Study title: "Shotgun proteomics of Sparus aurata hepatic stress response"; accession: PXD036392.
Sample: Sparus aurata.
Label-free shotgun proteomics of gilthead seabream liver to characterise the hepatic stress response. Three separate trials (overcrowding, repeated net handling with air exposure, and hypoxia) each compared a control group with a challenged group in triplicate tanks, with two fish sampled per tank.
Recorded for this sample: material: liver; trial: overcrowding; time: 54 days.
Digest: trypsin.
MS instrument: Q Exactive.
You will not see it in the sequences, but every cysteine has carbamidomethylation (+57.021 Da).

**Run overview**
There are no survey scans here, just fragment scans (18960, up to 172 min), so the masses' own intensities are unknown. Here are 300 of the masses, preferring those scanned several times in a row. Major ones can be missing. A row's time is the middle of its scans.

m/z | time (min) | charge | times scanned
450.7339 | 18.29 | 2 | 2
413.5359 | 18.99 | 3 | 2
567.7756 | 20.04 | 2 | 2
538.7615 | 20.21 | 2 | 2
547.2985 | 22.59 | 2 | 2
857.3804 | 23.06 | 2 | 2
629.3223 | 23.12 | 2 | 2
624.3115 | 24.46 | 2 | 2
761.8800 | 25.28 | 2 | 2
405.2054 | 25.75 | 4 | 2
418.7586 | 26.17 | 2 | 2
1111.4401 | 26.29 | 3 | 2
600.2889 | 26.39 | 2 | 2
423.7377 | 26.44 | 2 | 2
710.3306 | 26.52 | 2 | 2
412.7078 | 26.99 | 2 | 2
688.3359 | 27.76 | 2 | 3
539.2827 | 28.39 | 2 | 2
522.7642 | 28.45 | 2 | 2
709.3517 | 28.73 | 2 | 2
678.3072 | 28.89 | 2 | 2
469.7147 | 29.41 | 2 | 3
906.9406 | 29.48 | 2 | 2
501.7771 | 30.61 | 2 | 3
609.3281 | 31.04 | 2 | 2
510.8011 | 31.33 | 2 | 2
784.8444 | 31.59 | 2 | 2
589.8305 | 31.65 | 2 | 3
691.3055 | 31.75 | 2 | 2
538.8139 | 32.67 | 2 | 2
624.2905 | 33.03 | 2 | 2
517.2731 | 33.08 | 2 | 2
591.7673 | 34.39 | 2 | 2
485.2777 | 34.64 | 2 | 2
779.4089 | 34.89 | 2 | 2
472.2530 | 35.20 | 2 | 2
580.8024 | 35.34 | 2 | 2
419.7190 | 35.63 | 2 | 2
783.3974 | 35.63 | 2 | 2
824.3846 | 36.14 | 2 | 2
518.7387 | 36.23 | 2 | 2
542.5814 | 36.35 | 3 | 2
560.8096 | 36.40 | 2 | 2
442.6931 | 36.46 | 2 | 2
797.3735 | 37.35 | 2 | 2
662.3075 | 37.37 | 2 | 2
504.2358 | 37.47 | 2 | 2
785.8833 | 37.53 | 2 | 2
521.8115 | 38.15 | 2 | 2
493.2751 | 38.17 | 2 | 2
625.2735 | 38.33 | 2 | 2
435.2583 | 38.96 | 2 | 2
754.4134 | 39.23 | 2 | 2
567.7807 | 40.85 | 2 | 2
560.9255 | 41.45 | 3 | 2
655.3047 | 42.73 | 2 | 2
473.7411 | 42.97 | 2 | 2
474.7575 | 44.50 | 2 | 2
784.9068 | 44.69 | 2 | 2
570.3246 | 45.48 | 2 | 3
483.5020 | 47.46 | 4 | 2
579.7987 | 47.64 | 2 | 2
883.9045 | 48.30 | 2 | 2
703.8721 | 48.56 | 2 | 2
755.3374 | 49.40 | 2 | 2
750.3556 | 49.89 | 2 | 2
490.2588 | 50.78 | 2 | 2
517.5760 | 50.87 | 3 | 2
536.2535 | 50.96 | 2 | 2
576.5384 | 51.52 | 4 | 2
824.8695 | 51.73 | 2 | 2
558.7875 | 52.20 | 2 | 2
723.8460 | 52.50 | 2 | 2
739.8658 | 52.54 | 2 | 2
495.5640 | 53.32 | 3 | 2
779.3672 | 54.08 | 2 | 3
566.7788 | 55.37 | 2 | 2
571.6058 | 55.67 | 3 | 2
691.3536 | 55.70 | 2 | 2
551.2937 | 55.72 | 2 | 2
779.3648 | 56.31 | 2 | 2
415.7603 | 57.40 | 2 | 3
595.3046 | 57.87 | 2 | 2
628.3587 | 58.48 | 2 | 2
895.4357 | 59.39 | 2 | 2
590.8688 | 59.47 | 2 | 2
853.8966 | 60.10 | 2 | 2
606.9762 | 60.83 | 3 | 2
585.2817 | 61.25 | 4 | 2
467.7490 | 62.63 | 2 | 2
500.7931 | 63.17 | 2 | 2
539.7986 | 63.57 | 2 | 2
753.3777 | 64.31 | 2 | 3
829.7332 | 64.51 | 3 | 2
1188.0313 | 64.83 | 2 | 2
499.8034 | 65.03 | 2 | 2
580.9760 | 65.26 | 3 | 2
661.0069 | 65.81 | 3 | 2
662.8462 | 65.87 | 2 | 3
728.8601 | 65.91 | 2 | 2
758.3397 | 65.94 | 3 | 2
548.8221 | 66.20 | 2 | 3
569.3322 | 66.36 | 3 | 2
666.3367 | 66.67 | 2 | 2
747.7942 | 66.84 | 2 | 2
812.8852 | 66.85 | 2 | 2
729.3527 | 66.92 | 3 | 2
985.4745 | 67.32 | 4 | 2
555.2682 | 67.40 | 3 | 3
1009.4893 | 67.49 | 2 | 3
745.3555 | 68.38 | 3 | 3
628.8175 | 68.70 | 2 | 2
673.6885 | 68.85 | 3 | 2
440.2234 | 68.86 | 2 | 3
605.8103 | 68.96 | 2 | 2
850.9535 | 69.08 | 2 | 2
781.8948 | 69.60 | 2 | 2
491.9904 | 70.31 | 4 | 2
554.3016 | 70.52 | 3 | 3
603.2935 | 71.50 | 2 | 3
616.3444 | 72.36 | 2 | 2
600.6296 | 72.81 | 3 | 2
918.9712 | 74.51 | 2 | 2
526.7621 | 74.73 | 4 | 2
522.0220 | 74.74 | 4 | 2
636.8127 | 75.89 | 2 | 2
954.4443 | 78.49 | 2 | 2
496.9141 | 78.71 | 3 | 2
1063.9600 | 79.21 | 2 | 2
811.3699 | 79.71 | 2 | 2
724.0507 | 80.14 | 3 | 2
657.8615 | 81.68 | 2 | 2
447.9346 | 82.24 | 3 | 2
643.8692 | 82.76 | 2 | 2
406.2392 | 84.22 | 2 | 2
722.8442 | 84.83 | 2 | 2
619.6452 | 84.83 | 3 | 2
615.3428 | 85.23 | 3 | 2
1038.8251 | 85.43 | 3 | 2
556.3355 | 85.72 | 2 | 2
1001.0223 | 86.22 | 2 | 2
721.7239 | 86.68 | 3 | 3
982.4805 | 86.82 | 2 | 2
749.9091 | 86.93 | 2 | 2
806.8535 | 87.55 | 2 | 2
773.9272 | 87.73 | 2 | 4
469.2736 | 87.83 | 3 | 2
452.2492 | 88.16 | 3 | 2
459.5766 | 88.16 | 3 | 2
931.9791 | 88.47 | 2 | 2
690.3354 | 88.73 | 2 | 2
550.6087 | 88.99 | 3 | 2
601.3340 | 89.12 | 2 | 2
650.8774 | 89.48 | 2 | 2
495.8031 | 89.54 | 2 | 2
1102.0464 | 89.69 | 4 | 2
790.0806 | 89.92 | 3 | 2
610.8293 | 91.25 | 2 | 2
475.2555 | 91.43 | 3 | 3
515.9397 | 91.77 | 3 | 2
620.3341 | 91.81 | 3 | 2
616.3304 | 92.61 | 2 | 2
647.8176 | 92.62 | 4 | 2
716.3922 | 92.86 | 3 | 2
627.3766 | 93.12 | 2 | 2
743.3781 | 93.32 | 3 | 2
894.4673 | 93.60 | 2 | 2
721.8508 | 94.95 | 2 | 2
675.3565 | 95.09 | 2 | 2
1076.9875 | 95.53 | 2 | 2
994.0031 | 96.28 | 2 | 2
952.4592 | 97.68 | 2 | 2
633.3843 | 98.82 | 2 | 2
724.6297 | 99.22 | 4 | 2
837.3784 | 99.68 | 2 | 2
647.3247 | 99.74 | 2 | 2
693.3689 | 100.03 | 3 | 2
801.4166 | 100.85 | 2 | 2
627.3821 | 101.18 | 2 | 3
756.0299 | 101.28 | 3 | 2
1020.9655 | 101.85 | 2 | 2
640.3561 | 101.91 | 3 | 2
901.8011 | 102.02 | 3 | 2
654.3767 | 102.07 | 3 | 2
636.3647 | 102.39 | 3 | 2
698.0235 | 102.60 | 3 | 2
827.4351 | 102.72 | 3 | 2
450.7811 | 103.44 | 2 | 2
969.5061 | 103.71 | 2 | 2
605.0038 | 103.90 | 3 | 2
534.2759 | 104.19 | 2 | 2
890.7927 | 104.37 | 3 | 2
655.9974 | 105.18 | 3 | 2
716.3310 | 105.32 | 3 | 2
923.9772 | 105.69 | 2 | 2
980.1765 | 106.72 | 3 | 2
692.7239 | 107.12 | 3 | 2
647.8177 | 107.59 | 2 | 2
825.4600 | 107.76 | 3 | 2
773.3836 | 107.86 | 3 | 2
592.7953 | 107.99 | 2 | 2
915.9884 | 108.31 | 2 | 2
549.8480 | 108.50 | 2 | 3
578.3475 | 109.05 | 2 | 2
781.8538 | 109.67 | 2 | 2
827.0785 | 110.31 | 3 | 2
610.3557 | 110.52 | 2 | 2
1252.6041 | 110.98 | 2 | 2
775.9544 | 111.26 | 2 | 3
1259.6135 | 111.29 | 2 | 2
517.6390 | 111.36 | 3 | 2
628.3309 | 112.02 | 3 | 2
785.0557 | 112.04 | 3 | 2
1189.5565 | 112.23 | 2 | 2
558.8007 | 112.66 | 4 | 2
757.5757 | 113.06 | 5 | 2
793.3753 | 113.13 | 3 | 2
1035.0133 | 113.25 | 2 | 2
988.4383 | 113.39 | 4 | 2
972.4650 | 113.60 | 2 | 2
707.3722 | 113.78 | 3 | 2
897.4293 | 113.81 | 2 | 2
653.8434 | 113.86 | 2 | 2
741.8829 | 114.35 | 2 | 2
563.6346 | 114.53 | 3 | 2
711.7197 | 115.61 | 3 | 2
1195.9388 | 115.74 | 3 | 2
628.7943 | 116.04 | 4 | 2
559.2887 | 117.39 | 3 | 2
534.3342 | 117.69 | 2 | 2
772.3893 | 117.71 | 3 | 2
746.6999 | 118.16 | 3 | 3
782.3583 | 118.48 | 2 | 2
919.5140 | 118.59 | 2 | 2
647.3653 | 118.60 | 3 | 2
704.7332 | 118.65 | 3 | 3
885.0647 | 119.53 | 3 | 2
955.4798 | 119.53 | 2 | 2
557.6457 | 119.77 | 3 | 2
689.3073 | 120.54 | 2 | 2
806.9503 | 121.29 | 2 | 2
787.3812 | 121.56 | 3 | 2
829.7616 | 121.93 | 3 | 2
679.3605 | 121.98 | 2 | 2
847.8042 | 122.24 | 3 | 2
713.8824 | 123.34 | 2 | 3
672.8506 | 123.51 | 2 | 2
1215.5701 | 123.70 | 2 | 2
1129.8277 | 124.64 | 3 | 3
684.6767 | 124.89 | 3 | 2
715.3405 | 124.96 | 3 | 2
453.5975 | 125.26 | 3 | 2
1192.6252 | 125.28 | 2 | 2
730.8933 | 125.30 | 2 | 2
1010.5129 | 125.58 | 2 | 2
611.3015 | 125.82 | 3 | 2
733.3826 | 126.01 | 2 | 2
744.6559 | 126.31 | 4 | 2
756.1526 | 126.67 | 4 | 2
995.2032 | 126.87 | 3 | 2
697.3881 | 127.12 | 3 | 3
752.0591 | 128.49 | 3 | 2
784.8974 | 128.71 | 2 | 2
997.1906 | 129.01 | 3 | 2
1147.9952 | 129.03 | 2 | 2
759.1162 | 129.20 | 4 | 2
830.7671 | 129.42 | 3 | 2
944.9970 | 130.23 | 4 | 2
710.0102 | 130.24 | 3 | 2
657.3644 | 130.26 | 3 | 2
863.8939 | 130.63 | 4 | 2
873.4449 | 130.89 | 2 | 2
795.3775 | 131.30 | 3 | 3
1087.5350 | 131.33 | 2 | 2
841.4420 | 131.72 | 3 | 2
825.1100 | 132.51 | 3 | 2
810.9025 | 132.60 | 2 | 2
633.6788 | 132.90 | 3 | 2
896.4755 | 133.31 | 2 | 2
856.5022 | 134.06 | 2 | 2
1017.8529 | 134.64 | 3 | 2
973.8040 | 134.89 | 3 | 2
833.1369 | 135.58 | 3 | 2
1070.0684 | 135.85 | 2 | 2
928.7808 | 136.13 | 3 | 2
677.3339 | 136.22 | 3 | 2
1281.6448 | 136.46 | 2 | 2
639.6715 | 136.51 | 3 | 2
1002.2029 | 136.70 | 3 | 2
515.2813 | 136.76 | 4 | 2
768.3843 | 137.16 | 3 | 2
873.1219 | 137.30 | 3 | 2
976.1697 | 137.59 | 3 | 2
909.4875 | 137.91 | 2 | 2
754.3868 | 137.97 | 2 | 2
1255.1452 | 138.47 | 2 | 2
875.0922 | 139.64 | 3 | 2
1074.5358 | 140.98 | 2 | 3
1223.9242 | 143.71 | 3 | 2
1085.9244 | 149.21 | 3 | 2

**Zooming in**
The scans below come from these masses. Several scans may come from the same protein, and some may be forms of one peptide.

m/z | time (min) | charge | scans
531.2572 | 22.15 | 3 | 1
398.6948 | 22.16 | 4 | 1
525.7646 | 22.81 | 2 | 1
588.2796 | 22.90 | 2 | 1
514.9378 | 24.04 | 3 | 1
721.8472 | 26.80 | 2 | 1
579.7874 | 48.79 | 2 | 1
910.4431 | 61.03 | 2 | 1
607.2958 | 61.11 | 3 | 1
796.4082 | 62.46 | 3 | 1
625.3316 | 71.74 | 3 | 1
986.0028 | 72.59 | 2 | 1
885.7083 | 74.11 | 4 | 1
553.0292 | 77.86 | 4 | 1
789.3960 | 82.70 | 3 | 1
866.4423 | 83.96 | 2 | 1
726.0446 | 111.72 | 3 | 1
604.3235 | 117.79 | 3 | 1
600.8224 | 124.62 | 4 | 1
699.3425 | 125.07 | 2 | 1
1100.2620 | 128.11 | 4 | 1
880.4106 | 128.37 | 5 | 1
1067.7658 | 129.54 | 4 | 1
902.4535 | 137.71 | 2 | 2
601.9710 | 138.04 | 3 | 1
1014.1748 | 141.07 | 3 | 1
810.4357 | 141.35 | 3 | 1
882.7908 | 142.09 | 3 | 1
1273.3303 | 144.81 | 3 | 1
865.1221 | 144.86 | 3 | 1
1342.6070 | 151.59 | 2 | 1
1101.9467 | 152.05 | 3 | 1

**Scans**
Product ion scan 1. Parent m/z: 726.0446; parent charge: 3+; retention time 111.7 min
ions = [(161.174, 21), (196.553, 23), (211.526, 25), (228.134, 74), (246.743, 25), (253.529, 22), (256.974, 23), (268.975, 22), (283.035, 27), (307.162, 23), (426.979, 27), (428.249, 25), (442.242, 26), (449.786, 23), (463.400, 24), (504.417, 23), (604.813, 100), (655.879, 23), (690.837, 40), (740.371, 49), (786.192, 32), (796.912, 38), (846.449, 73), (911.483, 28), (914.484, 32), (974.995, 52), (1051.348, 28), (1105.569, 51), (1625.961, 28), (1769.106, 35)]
Peptide: LNAGEVIVGDGGYVMQLERR
Conf.: 45%
Could also be: LNAGEVLVGDGGYVMQLERR (confidence 45%)
Protein: Betaine--homocysteine S-methyltransferase 1-like (LOC115582329, A0A671UZA2)
Fragment matches, assuming the first: {"228.134": "b2", "604.813": "y10^2", "690.837": "y12^2", "740.371": "y13^2", "796.912": "y14^2", "846.449": "y15^2", "914.484": "y7-17", "974.995": "y18^2"}

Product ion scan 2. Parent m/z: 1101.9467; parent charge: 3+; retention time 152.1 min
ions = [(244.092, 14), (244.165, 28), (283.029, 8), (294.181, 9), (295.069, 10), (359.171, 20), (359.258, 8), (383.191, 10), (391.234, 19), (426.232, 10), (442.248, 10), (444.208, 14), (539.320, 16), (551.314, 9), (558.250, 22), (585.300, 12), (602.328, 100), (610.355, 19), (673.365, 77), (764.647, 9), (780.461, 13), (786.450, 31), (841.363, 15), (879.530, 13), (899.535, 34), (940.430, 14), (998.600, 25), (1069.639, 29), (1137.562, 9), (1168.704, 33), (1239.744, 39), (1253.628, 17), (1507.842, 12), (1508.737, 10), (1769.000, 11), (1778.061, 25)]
Peptide: TVNENPGEVTLVTTAPLTNLAVAVLLAPNFPK
Conf.: 99%
Protein: Inosine-uridine preferring nucleoside hydrolase-like (LOC115576895, A0A671UFI0)
Fragment matches: {"244.092": "internal-NE", "244.165": "y2", "359.171": "internal-PNF", "383.191": "internal-PGEV", "391.234": "y3", "426.232": "internal-PLTN", "444.208": "b4", "539.320": "internal-PLTNL", "558.250": "b5", "585.300": "y5-17", "602.328": "y5", "610.355": "internal-PLTNLA", "673.365": "y6", "786.450": "y7", "841.363": "b8", "899.535": "y8", "940.430": "b9", "998.600": "y9", "1069.639": "y10", "1168.704": "y11", "1239.744": "y12", "1253.628": "b12", "1778.061": "y17"}

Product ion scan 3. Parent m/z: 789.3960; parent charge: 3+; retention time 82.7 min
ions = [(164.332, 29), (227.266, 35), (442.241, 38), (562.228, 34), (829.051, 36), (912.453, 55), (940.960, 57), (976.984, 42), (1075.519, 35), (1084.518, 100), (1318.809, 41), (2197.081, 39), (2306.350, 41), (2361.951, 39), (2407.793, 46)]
Peptide: VVSEAGSTAEYLGANRVPDFQR
Conf.: 60%
Could also be: another sequence or form (confidence 40%)
Protein: Cytochrome c oxidase subunit 7A2-like, mitochondrial (COX7A2L, A0A671YVB7), if the peptide is right
Fragment matches: {"912.453": "y16^2", "940.960": "y17^2", "1075.519": "y20-18^2", "1084.518": "y20^2"}

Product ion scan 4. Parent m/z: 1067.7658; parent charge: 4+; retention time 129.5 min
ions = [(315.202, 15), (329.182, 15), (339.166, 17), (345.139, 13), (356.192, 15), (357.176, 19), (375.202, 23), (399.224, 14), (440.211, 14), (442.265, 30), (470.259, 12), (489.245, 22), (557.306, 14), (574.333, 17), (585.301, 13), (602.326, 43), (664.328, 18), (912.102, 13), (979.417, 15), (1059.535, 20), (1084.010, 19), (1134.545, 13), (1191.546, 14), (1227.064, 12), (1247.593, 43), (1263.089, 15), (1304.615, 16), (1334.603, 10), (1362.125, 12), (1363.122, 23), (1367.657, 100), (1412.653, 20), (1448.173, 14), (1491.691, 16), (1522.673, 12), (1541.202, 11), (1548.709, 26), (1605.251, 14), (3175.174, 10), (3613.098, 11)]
Peptide: FVQNIINTEINSATDNPMVFAERGETISGGNFHGEYPAK
Conf.: 90%
Protein: Histidine ammonia-lyase (HAL, A0A671U271)
Fragment matches: {"315.202": "y3", "329.182": "internal-INT", "339.166": "internal-EIN-18", "345.139": "internal-NTE", "356.192": "internal-QNI", "357.176": "internal-EIN", "375.202": "b3", "442.265": "internal-IINT", "489.245": "b4", "574.333": "a5", "585.301": "b5-17", "602.326": "b5", "664.328": "y6", "1059.535": "b9", "1084.010": "y20^2", "1247.593": "y23^2", "1304.615": "y24^2", "1362.125": "y25^2", "1412.653": "y26^2", "1448.173": "y27^2", "1491.691": "y28^2", "1548.709": "y29^2", "1605.251": "y30^2"}

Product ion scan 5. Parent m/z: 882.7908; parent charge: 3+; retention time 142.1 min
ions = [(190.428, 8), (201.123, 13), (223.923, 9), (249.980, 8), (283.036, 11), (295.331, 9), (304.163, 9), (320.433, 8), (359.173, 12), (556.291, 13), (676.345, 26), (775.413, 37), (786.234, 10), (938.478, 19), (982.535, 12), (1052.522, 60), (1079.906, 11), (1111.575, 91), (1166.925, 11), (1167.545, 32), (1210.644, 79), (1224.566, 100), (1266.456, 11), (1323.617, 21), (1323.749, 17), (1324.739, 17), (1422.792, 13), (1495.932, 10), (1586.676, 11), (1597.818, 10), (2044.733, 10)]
Peptide: DILERLNAGEVLVGDGGYVMQLER
Conf.: 90%
Protein: Betaine--homocysteine S-methyltransferase 1-like (LOC115582329, A0A671UZA2)
Fragment matches: {"201.123": "a2", "304.163": "y2", "359.173": "internal-VMQ", "556.291": "b10^2", "676.345": "y5", "775.413": "y6", "938.478": "y7", "982.535": "b9", "1052.522": "y9", "1111.575": "b10", "1167.545": "y10", "1210.644": "b11", "1224.566": "y11", "1422.792": "b13"}

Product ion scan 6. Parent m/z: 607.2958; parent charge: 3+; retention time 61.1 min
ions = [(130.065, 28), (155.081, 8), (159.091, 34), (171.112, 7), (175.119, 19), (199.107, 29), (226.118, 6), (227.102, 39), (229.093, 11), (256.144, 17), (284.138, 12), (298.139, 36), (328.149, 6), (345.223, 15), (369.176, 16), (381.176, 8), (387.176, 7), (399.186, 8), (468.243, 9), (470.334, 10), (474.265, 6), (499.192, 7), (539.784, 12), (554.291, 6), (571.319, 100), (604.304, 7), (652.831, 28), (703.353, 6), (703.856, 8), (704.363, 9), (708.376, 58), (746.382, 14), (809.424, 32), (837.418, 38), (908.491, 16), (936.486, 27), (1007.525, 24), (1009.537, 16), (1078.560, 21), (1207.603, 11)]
Peptide: GGNWTPEAAVEHPEAVR
Conf.: 99%
Protein: Betaine--homocysteine S-methyltransferase 1-like (LOC115582329, A0A671UZA2)
Fragment matches: {"159.091": "imm W", "171.112": "internal-AV", "175.119": "y1", "199.107": "internal-TP", "227.102": "internal-PE", "229.093": "b3", "298.139": "internal-PEA", "328.149": "internal-TPE", "345.223": "y3", "369.176": "internal-PEAA", "399.186": "internal-TPEA", "468.243": "internal-PEAAV", "474.265": "y4", "499.192": "b5-17", "539.784": "y10^2", "554.291": "y5-17", "571.319": "y5", "604.304": "y11^2", "652.831": "y12^2", "703.353": "y13^2", "703.856": "y13^2+i", "704.363": "y13^2+2i", "708.376": "y6", "837.418": "y7", "936.486": "y8", "1007.525": "y9", "1078.560": "y10", "1207.603": "y11"}

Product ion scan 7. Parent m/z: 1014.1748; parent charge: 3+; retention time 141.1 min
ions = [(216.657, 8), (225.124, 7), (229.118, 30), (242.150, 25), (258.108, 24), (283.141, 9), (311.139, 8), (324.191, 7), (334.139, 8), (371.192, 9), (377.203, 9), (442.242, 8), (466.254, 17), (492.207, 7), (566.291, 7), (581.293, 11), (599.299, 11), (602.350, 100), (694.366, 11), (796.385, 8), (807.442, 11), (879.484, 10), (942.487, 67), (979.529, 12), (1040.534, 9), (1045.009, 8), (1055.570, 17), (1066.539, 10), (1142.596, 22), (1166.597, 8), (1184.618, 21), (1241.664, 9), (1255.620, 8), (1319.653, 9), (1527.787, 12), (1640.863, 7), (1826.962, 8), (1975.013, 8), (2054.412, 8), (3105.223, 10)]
Peptide: EVIQEYFGTFGEIETIELPQDPKTEK
Conf.: 90%
Protein: Heterogeneous nuclear ribonucleoprotein A/B (HNRNPAB, A0A671VDB1)
Fragment matches: {"229.118": "b2", "242.150": "internal-IQ", "258.108": "internal-QE", "283.141": "internal-YF-28", "311.139": "internal-YF", "324.191": "b3-18", "334.139": "internal-FGE", "371.192": "internal-IQE", "377.203": "y3", "566.291": "internal-PQDPK", "581.293": "b5-18", "599.299": "b5", "602.350": "y5", "942.487": "y8", "1055.570": "y9", "1066.539": "y19^2", "1166.597": "y10-18", "1184.618": "y10", "1527.787": "y13", "1640.863": "y14"}

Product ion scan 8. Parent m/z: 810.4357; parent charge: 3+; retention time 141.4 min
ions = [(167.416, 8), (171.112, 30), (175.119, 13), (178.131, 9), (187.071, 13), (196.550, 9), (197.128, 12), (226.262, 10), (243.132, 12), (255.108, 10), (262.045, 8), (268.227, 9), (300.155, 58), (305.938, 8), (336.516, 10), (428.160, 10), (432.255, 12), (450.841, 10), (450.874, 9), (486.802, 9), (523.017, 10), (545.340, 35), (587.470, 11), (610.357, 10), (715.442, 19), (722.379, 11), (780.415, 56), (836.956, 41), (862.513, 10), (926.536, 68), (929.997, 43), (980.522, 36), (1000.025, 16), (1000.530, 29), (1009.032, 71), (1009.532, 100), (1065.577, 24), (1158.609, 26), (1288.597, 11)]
Peptide: LGELGTWLGGRDFTPNGIIASVR
Conf.: 99%
Protein: ATP synthase subunit f (ATP5J2, A0A0F6MX12)
Fragment matches: {"171.112": "b2", "175.119": "y1", "187.071": "internal-GE", "243.132": "internal-EL", "300.155": "b3", "432.255": "y4", "545.340": "y5", "715.442": "y7", "780.415": "y15^2", "836.956": "y16^2", "926.536": "y9", "929.997": "y17^2", "980.522": "y18^2", "1000.025": "y19-18^2", "1000.530": "y19-17^2", "1009.032": "y19^2", "1009.532": "y19^2+i", "1065.577": "y20^2", "1158.609": "y22^2"}

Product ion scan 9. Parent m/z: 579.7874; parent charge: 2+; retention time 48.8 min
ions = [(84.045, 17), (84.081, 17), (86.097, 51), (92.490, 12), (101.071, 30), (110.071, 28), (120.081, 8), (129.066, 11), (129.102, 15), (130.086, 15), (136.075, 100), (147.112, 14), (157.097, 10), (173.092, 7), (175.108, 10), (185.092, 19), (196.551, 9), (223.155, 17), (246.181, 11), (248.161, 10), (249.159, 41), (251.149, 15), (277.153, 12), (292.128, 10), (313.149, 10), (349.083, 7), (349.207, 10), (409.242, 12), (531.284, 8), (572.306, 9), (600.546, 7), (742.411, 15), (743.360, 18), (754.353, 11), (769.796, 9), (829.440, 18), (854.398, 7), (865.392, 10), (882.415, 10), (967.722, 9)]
Peptide: LYQFEETTK
Conf.: 99%
Protein: Ezrin a (EZR, A0A671WU50)
Fragment matches: {"84.045": "imm E-18", "84.081": "imm K-17", "86.097": "imm L/I", "101.071": "imm Q", "120.081": "imm F", "129.102": "y1-18", "130.086": "y1-17", "136.075": "imm Y", "147.112": "y1", "248.161": "y2", "249.159": "a2", "277.153": "b2", "292.128": "internal-YQ", "349.207": "y3", "754.353": "y6", "865.392": "y7-17", "882.415": "y7"}

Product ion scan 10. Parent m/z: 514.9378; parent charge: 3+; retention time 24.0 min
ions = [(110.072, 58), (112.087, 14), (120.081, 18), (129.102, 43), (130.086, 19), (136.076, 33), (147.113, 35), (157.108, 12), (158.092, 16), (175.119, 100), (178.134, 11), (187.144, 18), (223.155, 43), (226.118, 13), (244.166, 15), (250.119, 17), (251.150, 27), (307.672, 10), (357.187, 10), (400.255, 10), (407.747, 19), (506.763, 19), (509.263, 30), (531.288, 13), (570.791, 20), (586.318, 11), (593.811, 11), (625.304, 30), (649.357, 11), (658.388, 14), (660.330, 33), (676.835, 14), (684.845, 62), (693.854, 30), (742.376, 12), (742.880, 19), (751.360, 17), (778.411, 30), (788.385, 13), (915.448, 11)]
Peptide: RAERELQEQLDR
Conf.: 99%
Protein: Ezrin a (EZR, A0A671WU50)
Fragment matches: {"112.087": "imm R-17", "157.108": "y1-18", "158.092": "y1-17", "175.119": "y1", "357.187": "b3", "506.763": "b8^2", "509.263": "parent-17^3", "531.288": "y4", "570.791": "b9^2", "593.811": "y9^2", "625.304": "b5-17", "660.330": "y5", "684.845": "b11^2", "693.854": "y11^2", "788.385": "y6"}

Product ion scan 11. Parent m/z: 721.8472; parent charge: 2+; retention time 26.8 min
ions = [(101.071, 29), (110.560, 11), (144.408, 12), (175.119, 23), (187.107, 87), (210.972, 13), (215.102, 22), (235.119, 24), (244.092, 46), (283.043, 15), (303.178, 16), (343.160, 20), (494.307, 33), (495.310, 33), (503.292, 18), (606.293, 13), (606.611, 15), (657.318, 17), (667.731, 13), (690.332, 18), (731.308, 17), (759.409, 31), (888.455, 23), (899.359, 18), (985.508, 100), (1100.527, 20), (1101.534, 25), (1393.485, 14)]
Peptide: DVQDPEQQTVQR
Conf.: 99%
Protein: Endoplasmic reticulum lectin (os9, A0A671TF49)
Fragment matches: {"101.071": "imm Q", "175.119": "y1", "187.107": "a2", "215.102": "b2", "244.092": "internal-QD", "303.178": "y2", "343.160": "b3", "503.292": "y4", "606.293": "y10-17^2", "759.409": "y6", "888.455": "y7", "985.508": "y8", "1100.527": "y9", "1101.534": "y9+i"}

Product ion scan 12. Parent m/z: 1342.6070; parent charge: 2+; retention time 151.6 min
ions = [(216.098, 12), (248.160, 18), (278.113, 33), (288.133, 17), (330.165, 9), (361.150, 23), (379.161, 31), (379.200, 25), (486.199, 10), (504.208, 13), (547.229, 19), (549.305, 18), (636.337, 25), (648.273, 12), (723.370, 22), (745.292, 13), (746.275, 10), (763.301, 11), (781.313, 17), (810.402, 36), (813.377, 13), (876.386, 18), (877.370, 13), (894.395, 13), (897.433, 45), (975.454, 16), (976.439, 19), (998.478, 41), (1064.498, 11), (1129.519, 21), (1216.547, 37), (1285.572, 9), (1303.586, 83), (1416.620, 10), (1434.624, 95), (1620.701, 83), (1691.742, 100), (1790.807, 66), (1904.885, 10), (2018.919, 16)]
Peptide: YNTWTDIVAWMSSMTSSSSGLMTK
Conf.: 99%
Protein: Carboxypeptidase B (CPB1, A0A671XNG6)
Fragment matches: {"216.098": "internal-NT", "248.160": "y2", "278.113": "b2", "288.133": "internal-TW", "330.165": "internal-TDI", "361.150": "b3-18", "379.161": "b3", "379.200": "y3", "504.208": "internal-TWTD", "547.229": "b4-18", "549.305": "y5", "636.337": "y6", "648.273": "b5-18", "723.370": "y7", "763.301": "b6-18", "781.313": "b6", "810.402": "y8", "876.386": "b7-18", "877.370": "b7-17", "894.395": "b7", "897.433": "y9", "975.454": "b8-18", "976.439": "b8-17", "998.478": "y10", "1064.498": "b9", "1129.519": "y11", "1216.547": "y12", "1285.572": "y13-18", "1303.586": "y13", "1416.620": "y14-18", "1434.624": "y14", "1620.701": "y15", "1691.742": "y16", "1790.807": "y17", "2018.919": "y19"}

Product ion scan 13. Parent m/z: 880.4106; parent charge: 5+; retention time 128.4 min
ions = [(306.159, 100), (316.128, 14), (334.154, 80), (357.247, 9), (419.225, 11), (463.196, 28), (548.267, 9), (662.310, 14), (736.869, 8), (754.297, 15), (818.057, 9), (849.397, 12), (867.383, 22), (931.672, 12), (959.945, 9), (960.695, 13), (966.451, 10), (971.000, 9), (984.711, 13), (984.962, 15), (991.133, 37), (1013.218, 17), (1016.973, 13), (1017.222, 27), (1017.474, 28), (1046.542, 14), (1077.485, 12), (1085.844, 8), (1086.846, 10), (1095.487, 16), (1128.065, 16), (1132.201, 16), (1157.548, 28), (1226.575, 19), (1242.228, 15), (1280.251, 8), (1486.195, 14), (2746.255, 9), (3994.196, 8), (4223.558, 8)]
Peptide: FWEVISDEHGIDPTGTYHGDSDLQLDRINVYYNEASGGK
Conf.: 60%
Could also be: another sequence or form (confidence 40%)
Protein: Tubulin/FtsZ GTPase domain-containing protein (tubb2b, A0A671YTM8), if the peptide is right
Fragment matches: {"306.159": "a2", "334.154": "b2", "419.225": "y5", "463.196": "b3", "548.267": "y6", "662.310": "y7", "1085.844": "y30^3", "1157.548": "y21^2"}

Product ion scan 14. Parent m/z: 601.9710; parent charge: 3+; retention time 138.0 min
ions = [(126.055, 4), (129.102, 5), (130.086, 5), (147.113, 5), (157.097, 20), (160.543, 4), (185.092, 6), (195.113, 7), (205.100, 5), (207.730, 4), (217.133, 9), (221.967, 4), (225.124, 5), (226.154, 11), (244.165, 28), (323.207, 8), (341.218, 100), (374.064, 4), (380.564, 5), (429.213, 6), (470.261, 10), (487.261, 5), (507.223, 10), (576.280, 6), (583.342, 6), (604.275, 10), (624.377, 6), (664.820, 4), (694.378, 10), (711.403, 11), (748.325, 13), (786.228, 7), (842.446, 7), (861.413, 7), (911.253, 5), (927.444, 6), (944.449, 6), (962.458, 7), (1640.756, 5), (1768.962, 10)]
Peptide: SPPFFDGLTMQLEPPK
Conf.: 99%
Protein: Cytoplasmic aconitate hydratase (ACO1, A0A671UBD4)
Fragment matches: {"129.102": "y1-18", "130.086": "y1-17", "147.113": "y1", "157.097": "a2", "185.092": "b2", "195.113": "internal-PP", "226.154": "y2-18", "244.165": "y2", "323.207": "y3-18", "341.218": "y3", "429.213": "b4", "470.261": "y4", "507.223": "internal-PFFD", "576.280": "b5", "583.342": "y5", "604.275": "internal-PPFFD", "694.378": "y6-17", "711.403": "y6", "748.325": "b7", "842.446": "y7", "861.413": "b8", "944.449": "b9-18", "962.458": "b9", "1640.756": "b15-17"}

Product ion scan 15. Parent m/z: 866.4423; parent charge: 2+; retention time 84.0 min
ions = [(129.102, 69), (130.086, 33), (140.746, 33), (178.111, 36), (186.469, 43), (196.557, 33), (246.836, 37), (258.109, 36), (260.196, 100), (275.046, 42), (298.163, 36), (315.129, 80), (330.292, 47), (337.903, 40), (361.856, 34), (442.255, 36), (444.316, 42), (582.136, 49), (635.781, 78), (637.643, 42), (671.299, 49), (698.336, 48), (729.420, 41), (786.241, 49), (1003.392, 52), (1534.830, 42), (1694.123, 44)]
Peptide: [+42.0106]-ASGGESKNDDLATAILK
Conf.: 90%
Protein: Transitional endoplasmic reticulum ATPase (VCP, A0A671VWG5)
Fragment matches: {"129.102": "y1-18", "130.086": "y1-17", "258.109": "b3", "260.196": "y2", "315.129": "b4", "444.316": "y4", "635.781": "b13-18^2", "671.299": "b14-18^2", "1003.392": "b10"}

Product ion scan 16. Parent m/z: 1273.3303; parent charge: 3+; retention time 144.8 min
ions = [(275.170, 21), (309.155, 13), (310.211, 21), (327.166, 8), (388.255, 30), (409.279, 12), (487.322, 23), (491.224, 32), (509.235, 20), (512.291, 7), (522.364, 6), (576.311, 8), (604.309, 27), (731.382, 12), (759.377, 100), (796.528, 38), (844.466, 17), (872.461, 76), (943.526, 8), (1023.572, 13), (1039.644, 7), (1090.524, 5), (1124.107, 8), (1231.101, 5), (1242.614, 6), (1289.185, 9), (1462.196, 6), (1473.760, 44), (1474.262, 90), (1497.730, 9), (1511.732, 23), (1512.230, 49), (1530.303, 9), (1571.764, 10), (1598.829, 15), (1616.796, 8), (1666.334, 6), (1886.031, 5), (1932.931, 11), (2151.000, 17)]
Peptide: [-17.0265]-QAPQTIHLPTGDTLDVFDAAERYQQSGVPLVVLAGK
Conf.: 90%
Protein: Cytoplasmic aconitate hydratase (ACO1, A0A671UBD4)
Fragment matches: {"275.170": "y3", "309.155": "internal-PQT-18", "310.211": "internal-VPL", "327.166": "internal-PQT", "388.255": "y4", "409.279": "internal-VPLV", "487.322": "y5", "491.224": "b5-18", "509.235": "b5", "522.364": "internal-PLVVL", "604.309": "b6-18", "731.382": "a7", "759.377": "b7", "796.528": "y8", "844.466": "a8", "872.461": "b8", "943.526": "y18^2", "1039.644": "y11", "1124.107": "y21^2", "1242.614": "b12", "1462.196": "b27^2", "1473.760": "y28^2", "1474.262": "y28^2+i", "1511.732": "b28^2", "1512.230": "b28^2+i", "1530.303": "y29^2", "1571.764": "b15", "1598.829": "y30^2", "1616.796": "b30^2", "1666.334": "b31^2", "1886.031": "y18", "1932.931": "b18"}

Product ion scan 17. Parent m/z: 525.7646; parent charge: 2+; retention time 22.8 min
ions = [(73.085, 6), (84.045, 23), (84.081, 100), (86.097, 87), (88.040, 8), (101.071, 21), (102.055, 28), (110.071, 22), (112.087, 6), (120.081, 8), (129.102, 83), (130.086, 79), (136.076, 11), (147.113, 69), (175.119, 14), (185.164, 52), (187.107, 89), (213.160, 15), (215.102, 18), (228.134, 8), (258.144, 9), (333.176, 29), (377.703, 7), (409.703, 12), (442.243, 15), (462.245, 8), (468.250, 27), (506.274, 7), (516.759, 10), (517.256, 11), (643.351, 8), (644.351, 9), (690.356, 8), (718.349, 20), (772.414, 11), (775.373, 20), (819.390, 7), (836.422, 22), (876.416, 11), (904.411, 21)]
Peptide: DVARFEGEK
Conf.: 99%
Protein: Carboxypeptidase B (CPB1, A0A671XNG6)
Fragment matches: {"84.045": "imm E-18", "84.081": "imm K-17", "88.040": "a1", "102.055": "imm E", "112.087": "imm R-17", "120.081": "imm F", "129.102": "y1-18", "130.086": "y1-17", "147.113": "y1", "187.107": "a2", "215.102": "b2", "258.144": "a3", "333.176": "y3", "442.243": "b4", "468.250": "y8^2", "516.759": "parent-18^2", "517.256": "parent-18^2+i", "690.356": "a6", "718.349": "b6", "775.373": "b7", "819.390": "y7-17", "836.422": "y7", "876.416": "a8", "904.411": "b8"}

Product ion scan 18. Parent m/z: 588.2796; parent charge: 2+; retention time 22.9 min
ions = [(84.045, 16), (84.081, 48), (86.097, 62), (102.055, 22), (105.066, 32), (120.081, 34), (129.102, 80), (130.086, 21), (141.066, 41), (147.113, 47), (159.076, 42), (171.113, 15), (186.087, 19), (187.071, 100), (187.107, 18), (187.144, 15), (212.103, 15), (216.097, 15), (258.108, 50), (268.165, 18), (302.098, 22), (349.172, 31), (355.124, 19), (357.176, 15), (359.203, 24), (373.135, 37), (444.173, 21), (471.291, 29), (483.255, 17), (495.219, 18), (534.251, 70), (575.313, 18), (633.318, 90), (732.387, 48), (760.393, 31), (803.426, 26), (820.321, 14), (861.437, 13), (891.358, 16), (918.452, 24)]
Peptide: ADADAVVGQSDK
Conf.: 99%
Protein: Protein transport protein Sec31A (SEC31B, A0A671XY19)
Fragment matches: {"84.045": "imm Q-17", "84.081": "imm K-17", "129.102": "y1-18", "130.086": "y1-17", "147.113": "y1", "159.076": "a2", "171.113": "internal-AV", "186.087": "internal-GQ", "187.071": "b2", "216.097": "internal-QS", "258.108": "b3", "302.098": "internal-DAD", "349.172": "y3", "355.124": "b4-18", "357.176": "internal-ADAV", "373.135": "b4", "444.173": "b5", "534.251": "y5", "633.318": "y6", "732.387": "y7", "803.426": "y8", "918.452": "y9"}

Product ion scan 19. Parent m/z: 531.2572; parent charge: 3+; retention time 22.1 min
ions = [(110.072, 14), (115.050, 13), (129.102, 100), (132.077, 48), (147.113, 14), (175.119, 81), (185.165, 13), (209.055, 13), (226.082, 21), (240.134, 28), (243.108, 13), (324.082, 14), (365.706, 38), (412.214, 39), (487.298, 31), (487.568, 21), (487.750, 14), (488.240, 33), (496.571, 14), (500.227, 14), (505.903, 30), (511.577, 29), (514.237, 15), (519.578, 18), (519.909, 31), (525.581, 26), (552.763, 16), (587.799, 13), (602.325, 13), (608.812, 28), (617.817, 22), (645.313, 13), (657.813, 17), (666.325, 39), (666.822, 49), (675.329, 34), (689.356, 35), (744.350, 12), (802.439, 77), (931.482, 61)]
Peptide: NQDLEFDRNRER
Conf.: 90%
Protein: Cytoplasmic aconitate hydratase (ACO1, A0A671UBD4)
Fragment matches: {"175.119": "y1", "226.082": "b2-17", "243.108": "b2", "365.706": "y5^2", "412.214": "y9^3", "487.750": "y7-18^2", "488.240": "y7-17^2", "525.581": "parent-17^3", "552.763": "y8-17^2", "608.812": "y9-18^2", "617.817": "y9^2", "666.325": "y10-18^2", "666.822": "y10-17^2", "675.329": "y10^2"}

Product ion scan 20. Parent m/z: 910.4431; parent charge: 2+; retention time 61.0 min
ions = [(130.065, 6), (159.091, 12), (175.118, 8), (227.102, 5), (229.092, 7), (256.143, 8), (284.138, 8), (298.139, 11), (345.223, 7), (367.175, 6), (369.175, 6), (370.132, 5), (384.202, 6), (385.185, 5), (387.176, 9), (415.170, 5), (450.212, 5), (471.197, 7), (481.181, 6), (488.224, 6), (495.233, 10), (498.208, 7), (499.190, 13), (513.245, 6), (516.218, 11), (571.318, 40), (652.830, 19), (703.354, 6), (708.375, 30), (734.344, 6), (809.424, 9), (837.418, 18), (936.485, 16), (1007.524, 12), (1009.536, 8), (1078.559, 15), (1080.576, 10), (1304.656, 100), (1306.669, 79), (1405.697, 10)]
Same neutral mass as scan 6, at another charge and at about the same time. Recurring here: that scan's y5, y6, y7, y8, y9, y10, y12^2 and y13^2.
Peptide: GGNWTPEAAVEHPEAVR
Conf.: 99%
Protein: Betaine--homocysteine S-methyltransferase 1-like (LOC115582329, A0A671UZA2)
Fragment matches: {"159.091": "imm W", "175.118": "y1", "227.102": "internal-PE", "229.092": "b3", "298.139": "internal-PEA", "345.223": "y3", "367.175": "internal-WTP-18", "369.175": "internal-PEAA", "385.185": "internal-WTP", "387.176": "a4", "415.170": "b4", "488.224": "a5", "498.208": "b5-18", "499.190": "b5-17", "516.218": "b5", "571.318": "y5", "652.830": "y12^2", "703.354": "y13^2", "708.375": "y6", "837.418": "y7", "936.485": "y8", "1007.524": "y9", "1078.559": "y10", "1304.656": "y12", "1405.697": "y13"}

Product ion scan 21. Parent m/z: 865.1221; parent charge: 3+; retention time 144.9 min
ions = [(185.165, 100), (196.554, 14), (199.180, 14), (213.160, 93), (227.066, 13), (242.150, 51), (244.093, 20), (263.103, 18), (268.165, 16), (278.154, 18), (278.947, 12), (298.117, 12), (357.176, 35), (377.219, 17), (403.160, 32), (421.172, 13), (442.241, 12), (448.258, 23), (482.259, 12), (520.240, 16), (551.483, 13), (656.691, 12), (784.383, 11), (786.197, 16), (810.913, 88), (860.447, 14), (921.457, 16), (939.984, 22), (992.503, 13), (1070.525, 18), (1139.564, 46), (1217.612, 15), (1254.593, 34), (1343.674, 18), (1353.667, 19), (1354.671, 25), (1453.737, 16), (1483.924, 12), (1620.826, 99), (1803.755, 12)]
Peptide: VILQDFTGVPAVVDFAAMRDAVMK
Conf.: 99%
Protein: Cytoplasmic aconitate hydratase (ACO1, A0A671UBD4)
Fragment matches: {"185.165": "a2", "213.160": "b2", "242.150": "internal-LQ", "244.093": "internal-QD", "263.103": "internal-DF", "268.165": "internal-VPA", "278.154": "y2", "357.176": "internal-LQD", "377.219": "y3", "421.172": "internal-DFTG", "442.241": "internal-RDAV", "448.258": "y4", "482.259": "internal-PAVVD", "810.913": "y15^2", "860.447": "y16^2", "921.457": "y8", "992.503": "y9", "1070.525": "y20^2", "1139.564": "y10", "1254.593": "y11", "1353.667": "y12", "1354.671": "y12+i", "1620.826": "y15"}

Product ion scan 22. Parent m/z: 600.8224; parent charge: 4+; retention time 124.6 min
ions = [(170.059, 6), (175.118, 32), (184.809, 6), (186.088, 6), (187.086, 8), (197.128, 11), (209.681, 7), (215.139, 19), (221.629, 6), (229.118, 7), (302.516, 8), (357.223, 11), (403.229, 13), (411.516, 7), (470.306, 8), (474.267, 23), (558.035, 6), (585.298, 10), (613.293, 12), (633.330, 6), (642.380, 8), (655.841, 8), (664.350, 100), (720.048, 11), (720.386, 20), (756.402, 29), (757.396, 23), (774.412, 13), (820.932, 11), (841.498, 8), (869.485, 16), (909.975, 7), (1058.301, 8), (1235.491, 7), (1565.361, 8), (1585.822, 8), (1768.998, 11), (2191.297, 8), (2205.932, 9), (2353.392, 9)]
Peptide: EIFLRDIWPTREEIQAVER
Conf.: 90%
Protein: Cytoplasmic aconitate hydratase (ACO1, A0A671UBD4)
Fragment matches: {"175.118": "y1", "215.139": "a2", "229.118": "internal-DI", "403.229": "y3", "474.267": "y4", "585.298": "y5-17", "613.293": "internal-PTREE", "633.330": "y15^3", "655.841": "y11-17^2", "664.350": "y11^2", "720.048": "y17^3", "720.386": "y17^3+i", "756.402": "b6-18", "757.396": "y12^2", "774.412": "b6", "869.485": "b7-18"}

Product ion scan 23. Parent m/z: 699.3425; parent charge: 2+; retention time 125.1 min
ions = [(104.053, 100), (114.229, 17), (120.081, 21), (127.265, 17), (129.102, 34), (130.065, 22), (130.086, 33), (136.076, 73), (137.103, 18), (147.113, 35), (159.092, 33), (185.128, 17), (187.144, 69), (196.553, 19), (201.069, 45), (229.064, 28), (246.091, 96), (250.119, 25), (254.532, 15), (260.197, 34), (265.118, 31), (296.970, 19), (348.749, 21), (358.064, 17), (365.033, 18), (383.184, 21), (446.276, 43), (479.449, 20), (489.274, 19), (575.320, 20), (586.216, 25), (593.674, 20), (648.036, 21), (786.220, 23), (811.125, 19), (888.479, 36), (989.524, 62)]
Peptide: MNYTEAIEWLK
Conf.: 99%
Protein: Asparagine--tRNA ligase, cytoplasmic (NARS1, A0A671V3Q9)
Fragment matches: {"104.053": "imm M", "129.102": "y1-18", "130.086": "y1-17", "136.076": "imm Y", "147.113": "y1", "159.092": "imm W", "185.128": "internal-AI", "229.064": "b2-17", "246.091": "b2", "260.197": "y2", "265.118": "internal-YT", "446.276": "y3", "575.320": "y4", "888.479": "y7", "989.524": "y8"}

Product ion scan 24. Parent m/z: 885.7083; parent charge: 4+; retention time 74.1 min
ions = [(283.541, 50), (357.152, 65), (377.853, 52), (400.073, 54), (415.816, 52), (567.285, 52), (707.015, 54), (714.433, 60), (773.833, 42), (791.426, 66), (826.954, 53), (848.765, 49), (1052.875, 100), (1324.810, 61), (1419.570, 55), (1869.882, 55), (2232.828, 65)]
Peptide: not identified

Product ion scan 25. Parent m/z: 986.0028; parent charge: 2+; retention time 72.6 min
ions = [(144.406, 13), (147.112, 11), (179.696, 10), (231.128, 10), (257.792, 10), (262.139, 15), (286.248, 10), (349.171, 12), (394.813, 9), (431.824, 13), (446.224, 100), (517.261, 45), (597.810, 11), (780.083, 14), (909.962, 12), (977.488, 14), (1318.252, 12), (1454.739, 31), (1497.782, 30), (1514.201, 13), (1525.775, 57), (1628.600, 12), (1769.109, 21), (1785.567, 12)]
Peptide: IENVNERWNSLVAPSDK
Conf.: 90%
Protein: Cytoplasmic aconitate hydratase (ACO1, A0A671UBD4)
Fragment matches: {"147.112": "y1", "262.139": "y2", "349.171": "y3", "446.224": "y4", "517.261": "y5", "977.488": "parent-17^2", "1454.739": "b12", "1497.782": "a13", "1525.775": "b13"}

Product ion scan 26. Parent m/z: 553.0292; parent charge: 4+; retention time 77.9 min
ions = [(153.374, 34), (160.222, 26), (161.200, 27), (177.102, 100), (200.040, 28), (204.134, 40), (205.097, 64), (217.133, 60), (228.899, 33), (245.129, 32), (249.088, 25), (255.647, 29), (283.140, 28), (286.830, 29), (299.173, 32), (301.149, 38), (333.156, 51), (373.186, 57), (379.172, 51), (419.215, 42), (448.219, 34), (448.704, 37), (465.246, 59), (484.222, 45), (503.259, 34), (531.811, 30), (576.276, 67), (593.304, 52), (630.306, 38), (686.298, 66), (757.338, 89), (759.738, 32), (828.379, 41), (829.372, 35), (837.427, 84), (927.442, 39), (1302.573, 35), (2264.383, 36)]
Peptide: GFQVAPEHHNAAIPFQFNGK
Conf.: 90%
Protein: Cytoplasmic aconitate hydratase (ACO1, A0A671UBD4)
Fragment matches: {"177.102": "a2", "204.134": "y2", "205.097": "b2", "217.133": "internal-PF-28", "245.129": "internal-PF", "299.173": "internal-QVA", "301.149": "y3-17", "333.156": "b3", "373.186": "internal-PFQ", "419.215": "y7^2", "448.219": "y4-17", "465.246": "y4", "503.259": "b5", "576.276": "y5-17", "593.304": "y5", "630.306": "b12^2", "686.298": "internal-PEHHNA", "837.427": "y7"}

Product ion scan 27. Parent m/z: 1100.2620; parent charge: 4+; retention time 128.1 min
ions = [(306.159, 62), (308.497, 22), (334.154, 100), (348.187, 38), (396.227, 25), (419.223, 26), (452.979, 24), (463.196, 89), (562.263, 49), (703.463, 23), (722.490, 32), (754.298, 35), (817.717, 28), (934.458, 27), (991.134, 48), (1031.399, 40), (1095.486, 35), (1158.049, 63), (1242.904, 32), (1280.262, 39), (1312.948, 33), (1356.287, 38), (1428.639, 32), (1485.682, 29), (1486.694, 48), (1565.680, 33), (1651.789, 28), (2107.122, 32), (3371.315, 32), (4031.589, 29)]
Peptide: FWEVISDEHGIDPTGTYHGDSDLQLDRINVYYNEASGGK
Conf.: 60%
Could also be: another sequence or form (confidence 40%)
Protein: Tubulin/FtsZ GTPase domain-containing protein (tubb2b, A0A671YTM8), if the peptide is right
Fragment matches: {"306.159": "a2", "334.154": "b2", "348.187": "y4", "419.223": "y5", "463.196": "b3", "562.263": "b4", "817.717": "y22^3", "1428.639": "b12", "1485.682": "y27^2"}

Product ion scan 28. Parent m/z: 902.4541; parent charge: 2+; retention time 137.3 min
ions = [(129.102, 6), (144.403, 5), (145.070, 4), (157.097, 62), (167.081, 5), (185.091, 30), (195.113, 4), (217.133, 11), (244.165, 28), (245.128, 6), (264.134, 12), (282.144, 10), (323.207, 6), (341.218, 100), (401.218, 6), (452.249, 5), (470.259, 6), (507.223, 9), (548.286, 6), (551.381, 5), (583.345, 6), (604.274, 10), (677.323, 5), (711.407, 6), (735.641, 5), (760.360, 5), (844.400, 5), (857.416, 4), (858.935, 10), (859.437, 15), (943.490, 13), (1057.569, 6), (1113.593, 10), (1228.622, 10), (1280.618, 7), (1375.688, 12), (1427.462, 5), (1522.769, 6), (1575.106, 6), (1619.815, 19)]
The same neutral mass as scan 14, in a different charge state. Shared peaks include scan 14's b2, y2, y3, y4, y5 and y6.
Peptide: SPPFFDGLTMQLEPPK
Conf.: 99%
Protein: Cytoplasmic aconitate hydratase (ACO1, A0A671UBD4)
Fragment matches: {"129.102": "y1-18", "157.097": "a2", "167.081": "b2-18", "185.091": "b2", "195.113": "internal-PP", "217.133": "internal-PF-28", "244.165": "y2", "245.128": "internal-PF", "264.134": "b3-18", "282.144": "b3", "323.207": "y3-18", "341.218": "y3", "452.249": "y4-18", "470.259": "y4", "507.223": "internal-PFFD", "583.345": "y5", "604.274": "internal-PPFFD", "711.407": "y6", "858.935": "y15^2", "859.437": "y15^2+i", "943.490": "y8", "1113.593": "y10", "1228.622": "y11", "1375.688": "y12", "1522.769": "y13", "1619.815": "y14"}

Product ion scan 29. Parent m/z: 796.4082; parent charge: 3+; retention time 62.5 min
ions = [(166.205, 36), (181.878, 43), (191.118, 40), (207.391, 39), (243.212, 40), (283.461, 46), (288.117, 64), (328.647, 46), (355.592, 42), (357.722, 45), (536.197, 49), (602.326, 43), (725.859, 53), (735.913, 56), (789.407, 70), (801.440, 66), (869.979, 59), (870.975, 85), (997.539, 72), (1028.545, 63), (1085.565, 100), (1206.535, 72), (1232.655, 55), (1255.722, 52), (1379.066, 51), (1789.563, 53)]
Peptide: AFDSDIHTLRPHPGQIEVAQR
Conf.: 90%
Protein: Histidine ammonia-lyase (HAL, A0A671U271)
Fragment matches: {"191.118": "a2", "536.197": "b5", "602.326": "y5", "801.440": "y14^2", "869.979": "y15^2", "997.539": "y9"}

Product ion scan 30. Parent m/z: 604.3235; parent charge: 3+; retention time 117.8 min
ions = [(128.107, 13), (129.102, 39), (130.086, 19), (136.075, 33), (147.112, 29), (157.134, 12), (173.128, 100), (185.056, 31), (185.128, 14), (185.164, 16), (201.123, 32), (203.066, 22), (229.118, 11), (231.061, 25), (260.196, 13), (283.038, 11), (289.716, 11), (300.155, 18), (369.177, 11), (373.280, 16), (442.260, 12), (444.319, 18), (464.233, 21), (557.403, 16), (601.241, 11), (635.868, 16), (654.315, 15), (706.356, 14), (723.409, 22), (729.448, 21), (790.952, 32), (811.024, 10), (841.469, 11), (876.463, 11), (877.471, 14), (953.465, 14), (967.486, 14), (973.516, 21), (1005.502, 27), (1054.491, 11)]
Peptide: DDGPIRALDEGDIALLK
Conf.: 99%
Protein: 26S proteasome regulatory subunit 7 (PSMC2, A0A671YF28)
Fragment matches: {"129.102": "y1-18", "130.086": "y1-17", "147.112": "y1", "203.066": "a2", "231.061": "b2", "260.196": "y2", "300.155": "internal-ALD", "373.280": "y3", "444.319": "y4", "557.403": "y5", "654.315": "b6", "729.448": "y7", "790.952": "y15^2", "841.469": "y8-17", "953.465": "b9", "973.516": "y9"}

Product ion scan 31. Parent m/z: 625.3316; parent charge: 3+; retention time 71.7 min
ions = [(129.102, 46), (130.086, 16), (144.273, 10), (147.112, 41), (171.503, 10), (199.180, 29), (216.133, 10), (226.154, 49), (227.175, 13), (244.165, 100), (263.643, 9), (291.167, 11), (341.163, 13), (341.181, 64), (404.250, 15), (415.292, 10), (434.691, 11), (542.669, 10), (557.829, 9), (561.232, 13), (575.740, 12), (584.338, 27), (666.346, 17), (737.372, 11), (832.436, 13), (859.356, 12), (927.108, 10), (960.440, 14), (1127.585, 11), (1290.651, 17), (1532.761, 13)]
Peptide: NPFQHIVEPLDPKDPK
Conf.: 90%
Protein: Cytoplasmic aconitate hydratase (ACO1, A0A671UBD4)
Fragment matches: {"129.102": "y1-18", "130.086": "y1-17", "147.112": "y1", "226.154": "y2-18", "244.165": "y2", "341.163": "b3-18", "341.181": "y3-18", "584.338": "y5", "666.346": "internal-PLDPKD", "737.372": "b6", "1290.651": "b11"}

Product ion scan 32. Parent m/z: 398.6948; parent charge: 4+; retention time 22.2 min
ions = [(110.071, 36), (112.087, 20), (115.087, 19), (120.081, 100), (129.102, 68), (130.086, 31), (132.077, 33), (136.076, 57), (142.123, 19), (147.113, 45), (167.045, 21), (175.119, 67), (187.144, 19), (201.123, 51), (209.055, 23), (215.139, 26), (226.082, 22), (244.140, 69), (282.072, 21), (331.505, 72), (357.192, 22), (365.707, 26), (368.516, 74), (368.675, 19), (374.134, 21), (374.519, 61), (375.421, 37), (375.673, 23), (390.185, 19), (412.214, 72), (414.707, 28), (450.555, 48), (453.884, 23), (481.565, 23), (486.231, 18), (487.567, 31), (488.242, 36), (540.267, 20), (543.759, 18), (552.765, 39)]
The same neutral mass as scan 19, at another charge and at about the same time. Recurring here: that scan's y1, y5^2 and y9^3.
Peptide: NQDLEFDRNRER
Conf.: 95%
Protein: Cytoplasmic aconitate hydratase (ACO1, A0A671UBD4)
Fragment matches: {"112.087": "imm R-17", "120.081": "imm F", "175.119": "y1", "226.082": "b2-17", "244.140": "y5^3", "331.505": "y7^3", "357.192": "y5-17^2", "365.707": "y5^2", "374.519": "y8^3", "412.214": "y9^3", "414.707": "y6-17^2", "450.555": "y10^3", "488.242": "y7-17^2", "552.765": "y8-17^2"}

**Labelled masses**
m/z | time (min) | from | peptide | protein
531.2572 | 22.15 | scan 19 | NQDLEFDRNRER | ACO1
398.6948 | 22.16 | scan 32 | NQDLEFDRNRER | ACO1
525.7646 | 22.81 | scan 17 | DVARFEGEK | CPB1
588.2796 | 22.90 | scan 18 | ADADAVVGQSDK | SEC31B
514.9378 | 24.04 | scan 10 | RAERELQEQLDR | EZR
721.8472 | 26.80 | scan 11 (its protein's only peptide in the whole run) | DVQDPEQQTVQR | os9 (rests on one peptide)
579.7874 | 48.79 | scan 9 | LYQFEETTK | EZR
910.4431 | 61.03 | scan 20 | GGNWTPEAAVEHPEAVR | Betaine--homocysteine S-methyltransferase 1-like (A0A671UZA2)
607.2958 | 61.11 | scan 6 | GGNWTPEAAVEHPEAVR | Betaine--homocysteine S-methyltransferase 1-like (A0A671UZA2)
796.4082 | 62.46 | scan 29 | AFDSDIHTLRPHPGQIEVAQR | HAL
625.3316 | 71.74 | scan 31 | NPFQHIVEPLDPKDPK | ACO1
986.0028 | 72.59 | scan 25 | IENVNERWNSLVAPSDK | ACO1
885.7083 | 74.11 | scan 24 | no label | -
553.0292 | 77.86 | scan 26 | GFQVAPEHHNAAIPFQFNGK | ACO1
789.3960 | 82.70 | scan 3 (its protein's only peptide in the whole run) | VVSEAGSTAEYLGANRVPDFQR (uncertain) | COX7A2L, if the peptide is right (rests on one peptide)
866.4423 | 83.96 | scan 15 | [+42.0106]-ASGGESKNDDLATAILK | VCP
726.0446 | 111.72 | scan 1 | LNAGEVIVGDGGYVMQLERR (I or L uncertain) | Betaine--homocysteine S-methyltransferase 1-like (A0A671UZA2)
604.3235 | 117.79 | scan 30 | DDGPIRALDEGDIALLK | PSMC2
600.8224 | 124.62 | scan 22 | EIFLRDIWPTREEIQAVER | ACO1
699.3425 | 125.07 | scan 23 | MNYTEAIEWLK | NARS1
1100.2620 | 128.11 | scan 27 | FWEVISDEHGIDPTGTYHGDSDLQLDRINVYYNEASGGK (uncertain) | tubb2b, if the peptide is right
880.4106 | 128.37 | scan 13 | FWEVISDEHGIDPTGTYHGDSDLQLDRINVYYNEASGGK (uncertain) | tubb2b, if the peptide is right
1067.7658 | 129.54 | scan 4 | FVQNIINTEINSATDNPMVFAERGETISGGNFHGEYPAK | HAL
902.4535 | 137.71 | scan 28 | SPPFFDGLTMQLEPPK | ACO1
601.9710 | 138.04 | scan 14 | SPPFFDGLTMQLEPPK | ACO1
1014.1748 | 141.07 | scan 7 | EVIQEYFGTFGEIETIELPQDPKTEK | HNRNPAB
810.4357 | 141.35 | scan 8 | LGELGTWLGGRDFTPNGIIASVR | ATP5J2
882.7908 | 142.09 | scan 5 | DILERLNAGEVLVGDGGYVMQLER | Betaine--homocysteine S-methyltransferase 1-like (A0A671UZA2)
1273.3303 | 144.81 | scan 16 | [-17.0265]-QAPQTIHLPTGDTLDVFDAAERYQQSGVPLVVLAGK | ACO1
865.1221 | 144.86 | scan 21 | VILQDFTGVPAVVDFAAMRDAVMK | ACO1
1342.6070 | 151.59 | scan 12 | YNTWTDIVAWMSSMTSSSSGLMTK | CPB1
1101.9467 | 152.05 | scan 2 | TVNENPGEVTLVTTAPLTNLAVAVLLAPNFPK | Inosine-uridine preferring nucleoside hydrolase-like (A0A671UFI0)

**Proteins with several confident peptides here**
- Scans 1, 5, 6 and 20: 3 peptides of Betaine--homocysteine S-methyltransferase 1-like (LOC115582329, A0A671UZA2). These scans cover residues 10-34 and 39-55 of its 368 residues.
- Scans 4 and 29: 2 peptides of Histidine ammonia-lyase (HAL, A0A671U271). These scans cover residues 377-397 and 443-481 of its 684 residues.
- Scans 9 and 10: 2 peptides of Ezrin a (EZR, A0A671WU50). These scans cover residues 385-405 of its 614 residues.
- Scans 12 and 17: 2 peptides of Carboxypeptidase B (CPB1, A0A671XNG6). These scans cover residues 17-25 and 118-141 of its 417 residues.
- Scans 14, 16, 19, 21, 22, 25, 26, 28, 31 and 32: 8 peptides of Cytoplasmic aconitate hydratase (ACO1, A0A671UBD4). These scans cover residues 16-31, 96-119, 155-166, 414-433, 596-614, 629-645, 658-673 and 750-785 of its 903 residues.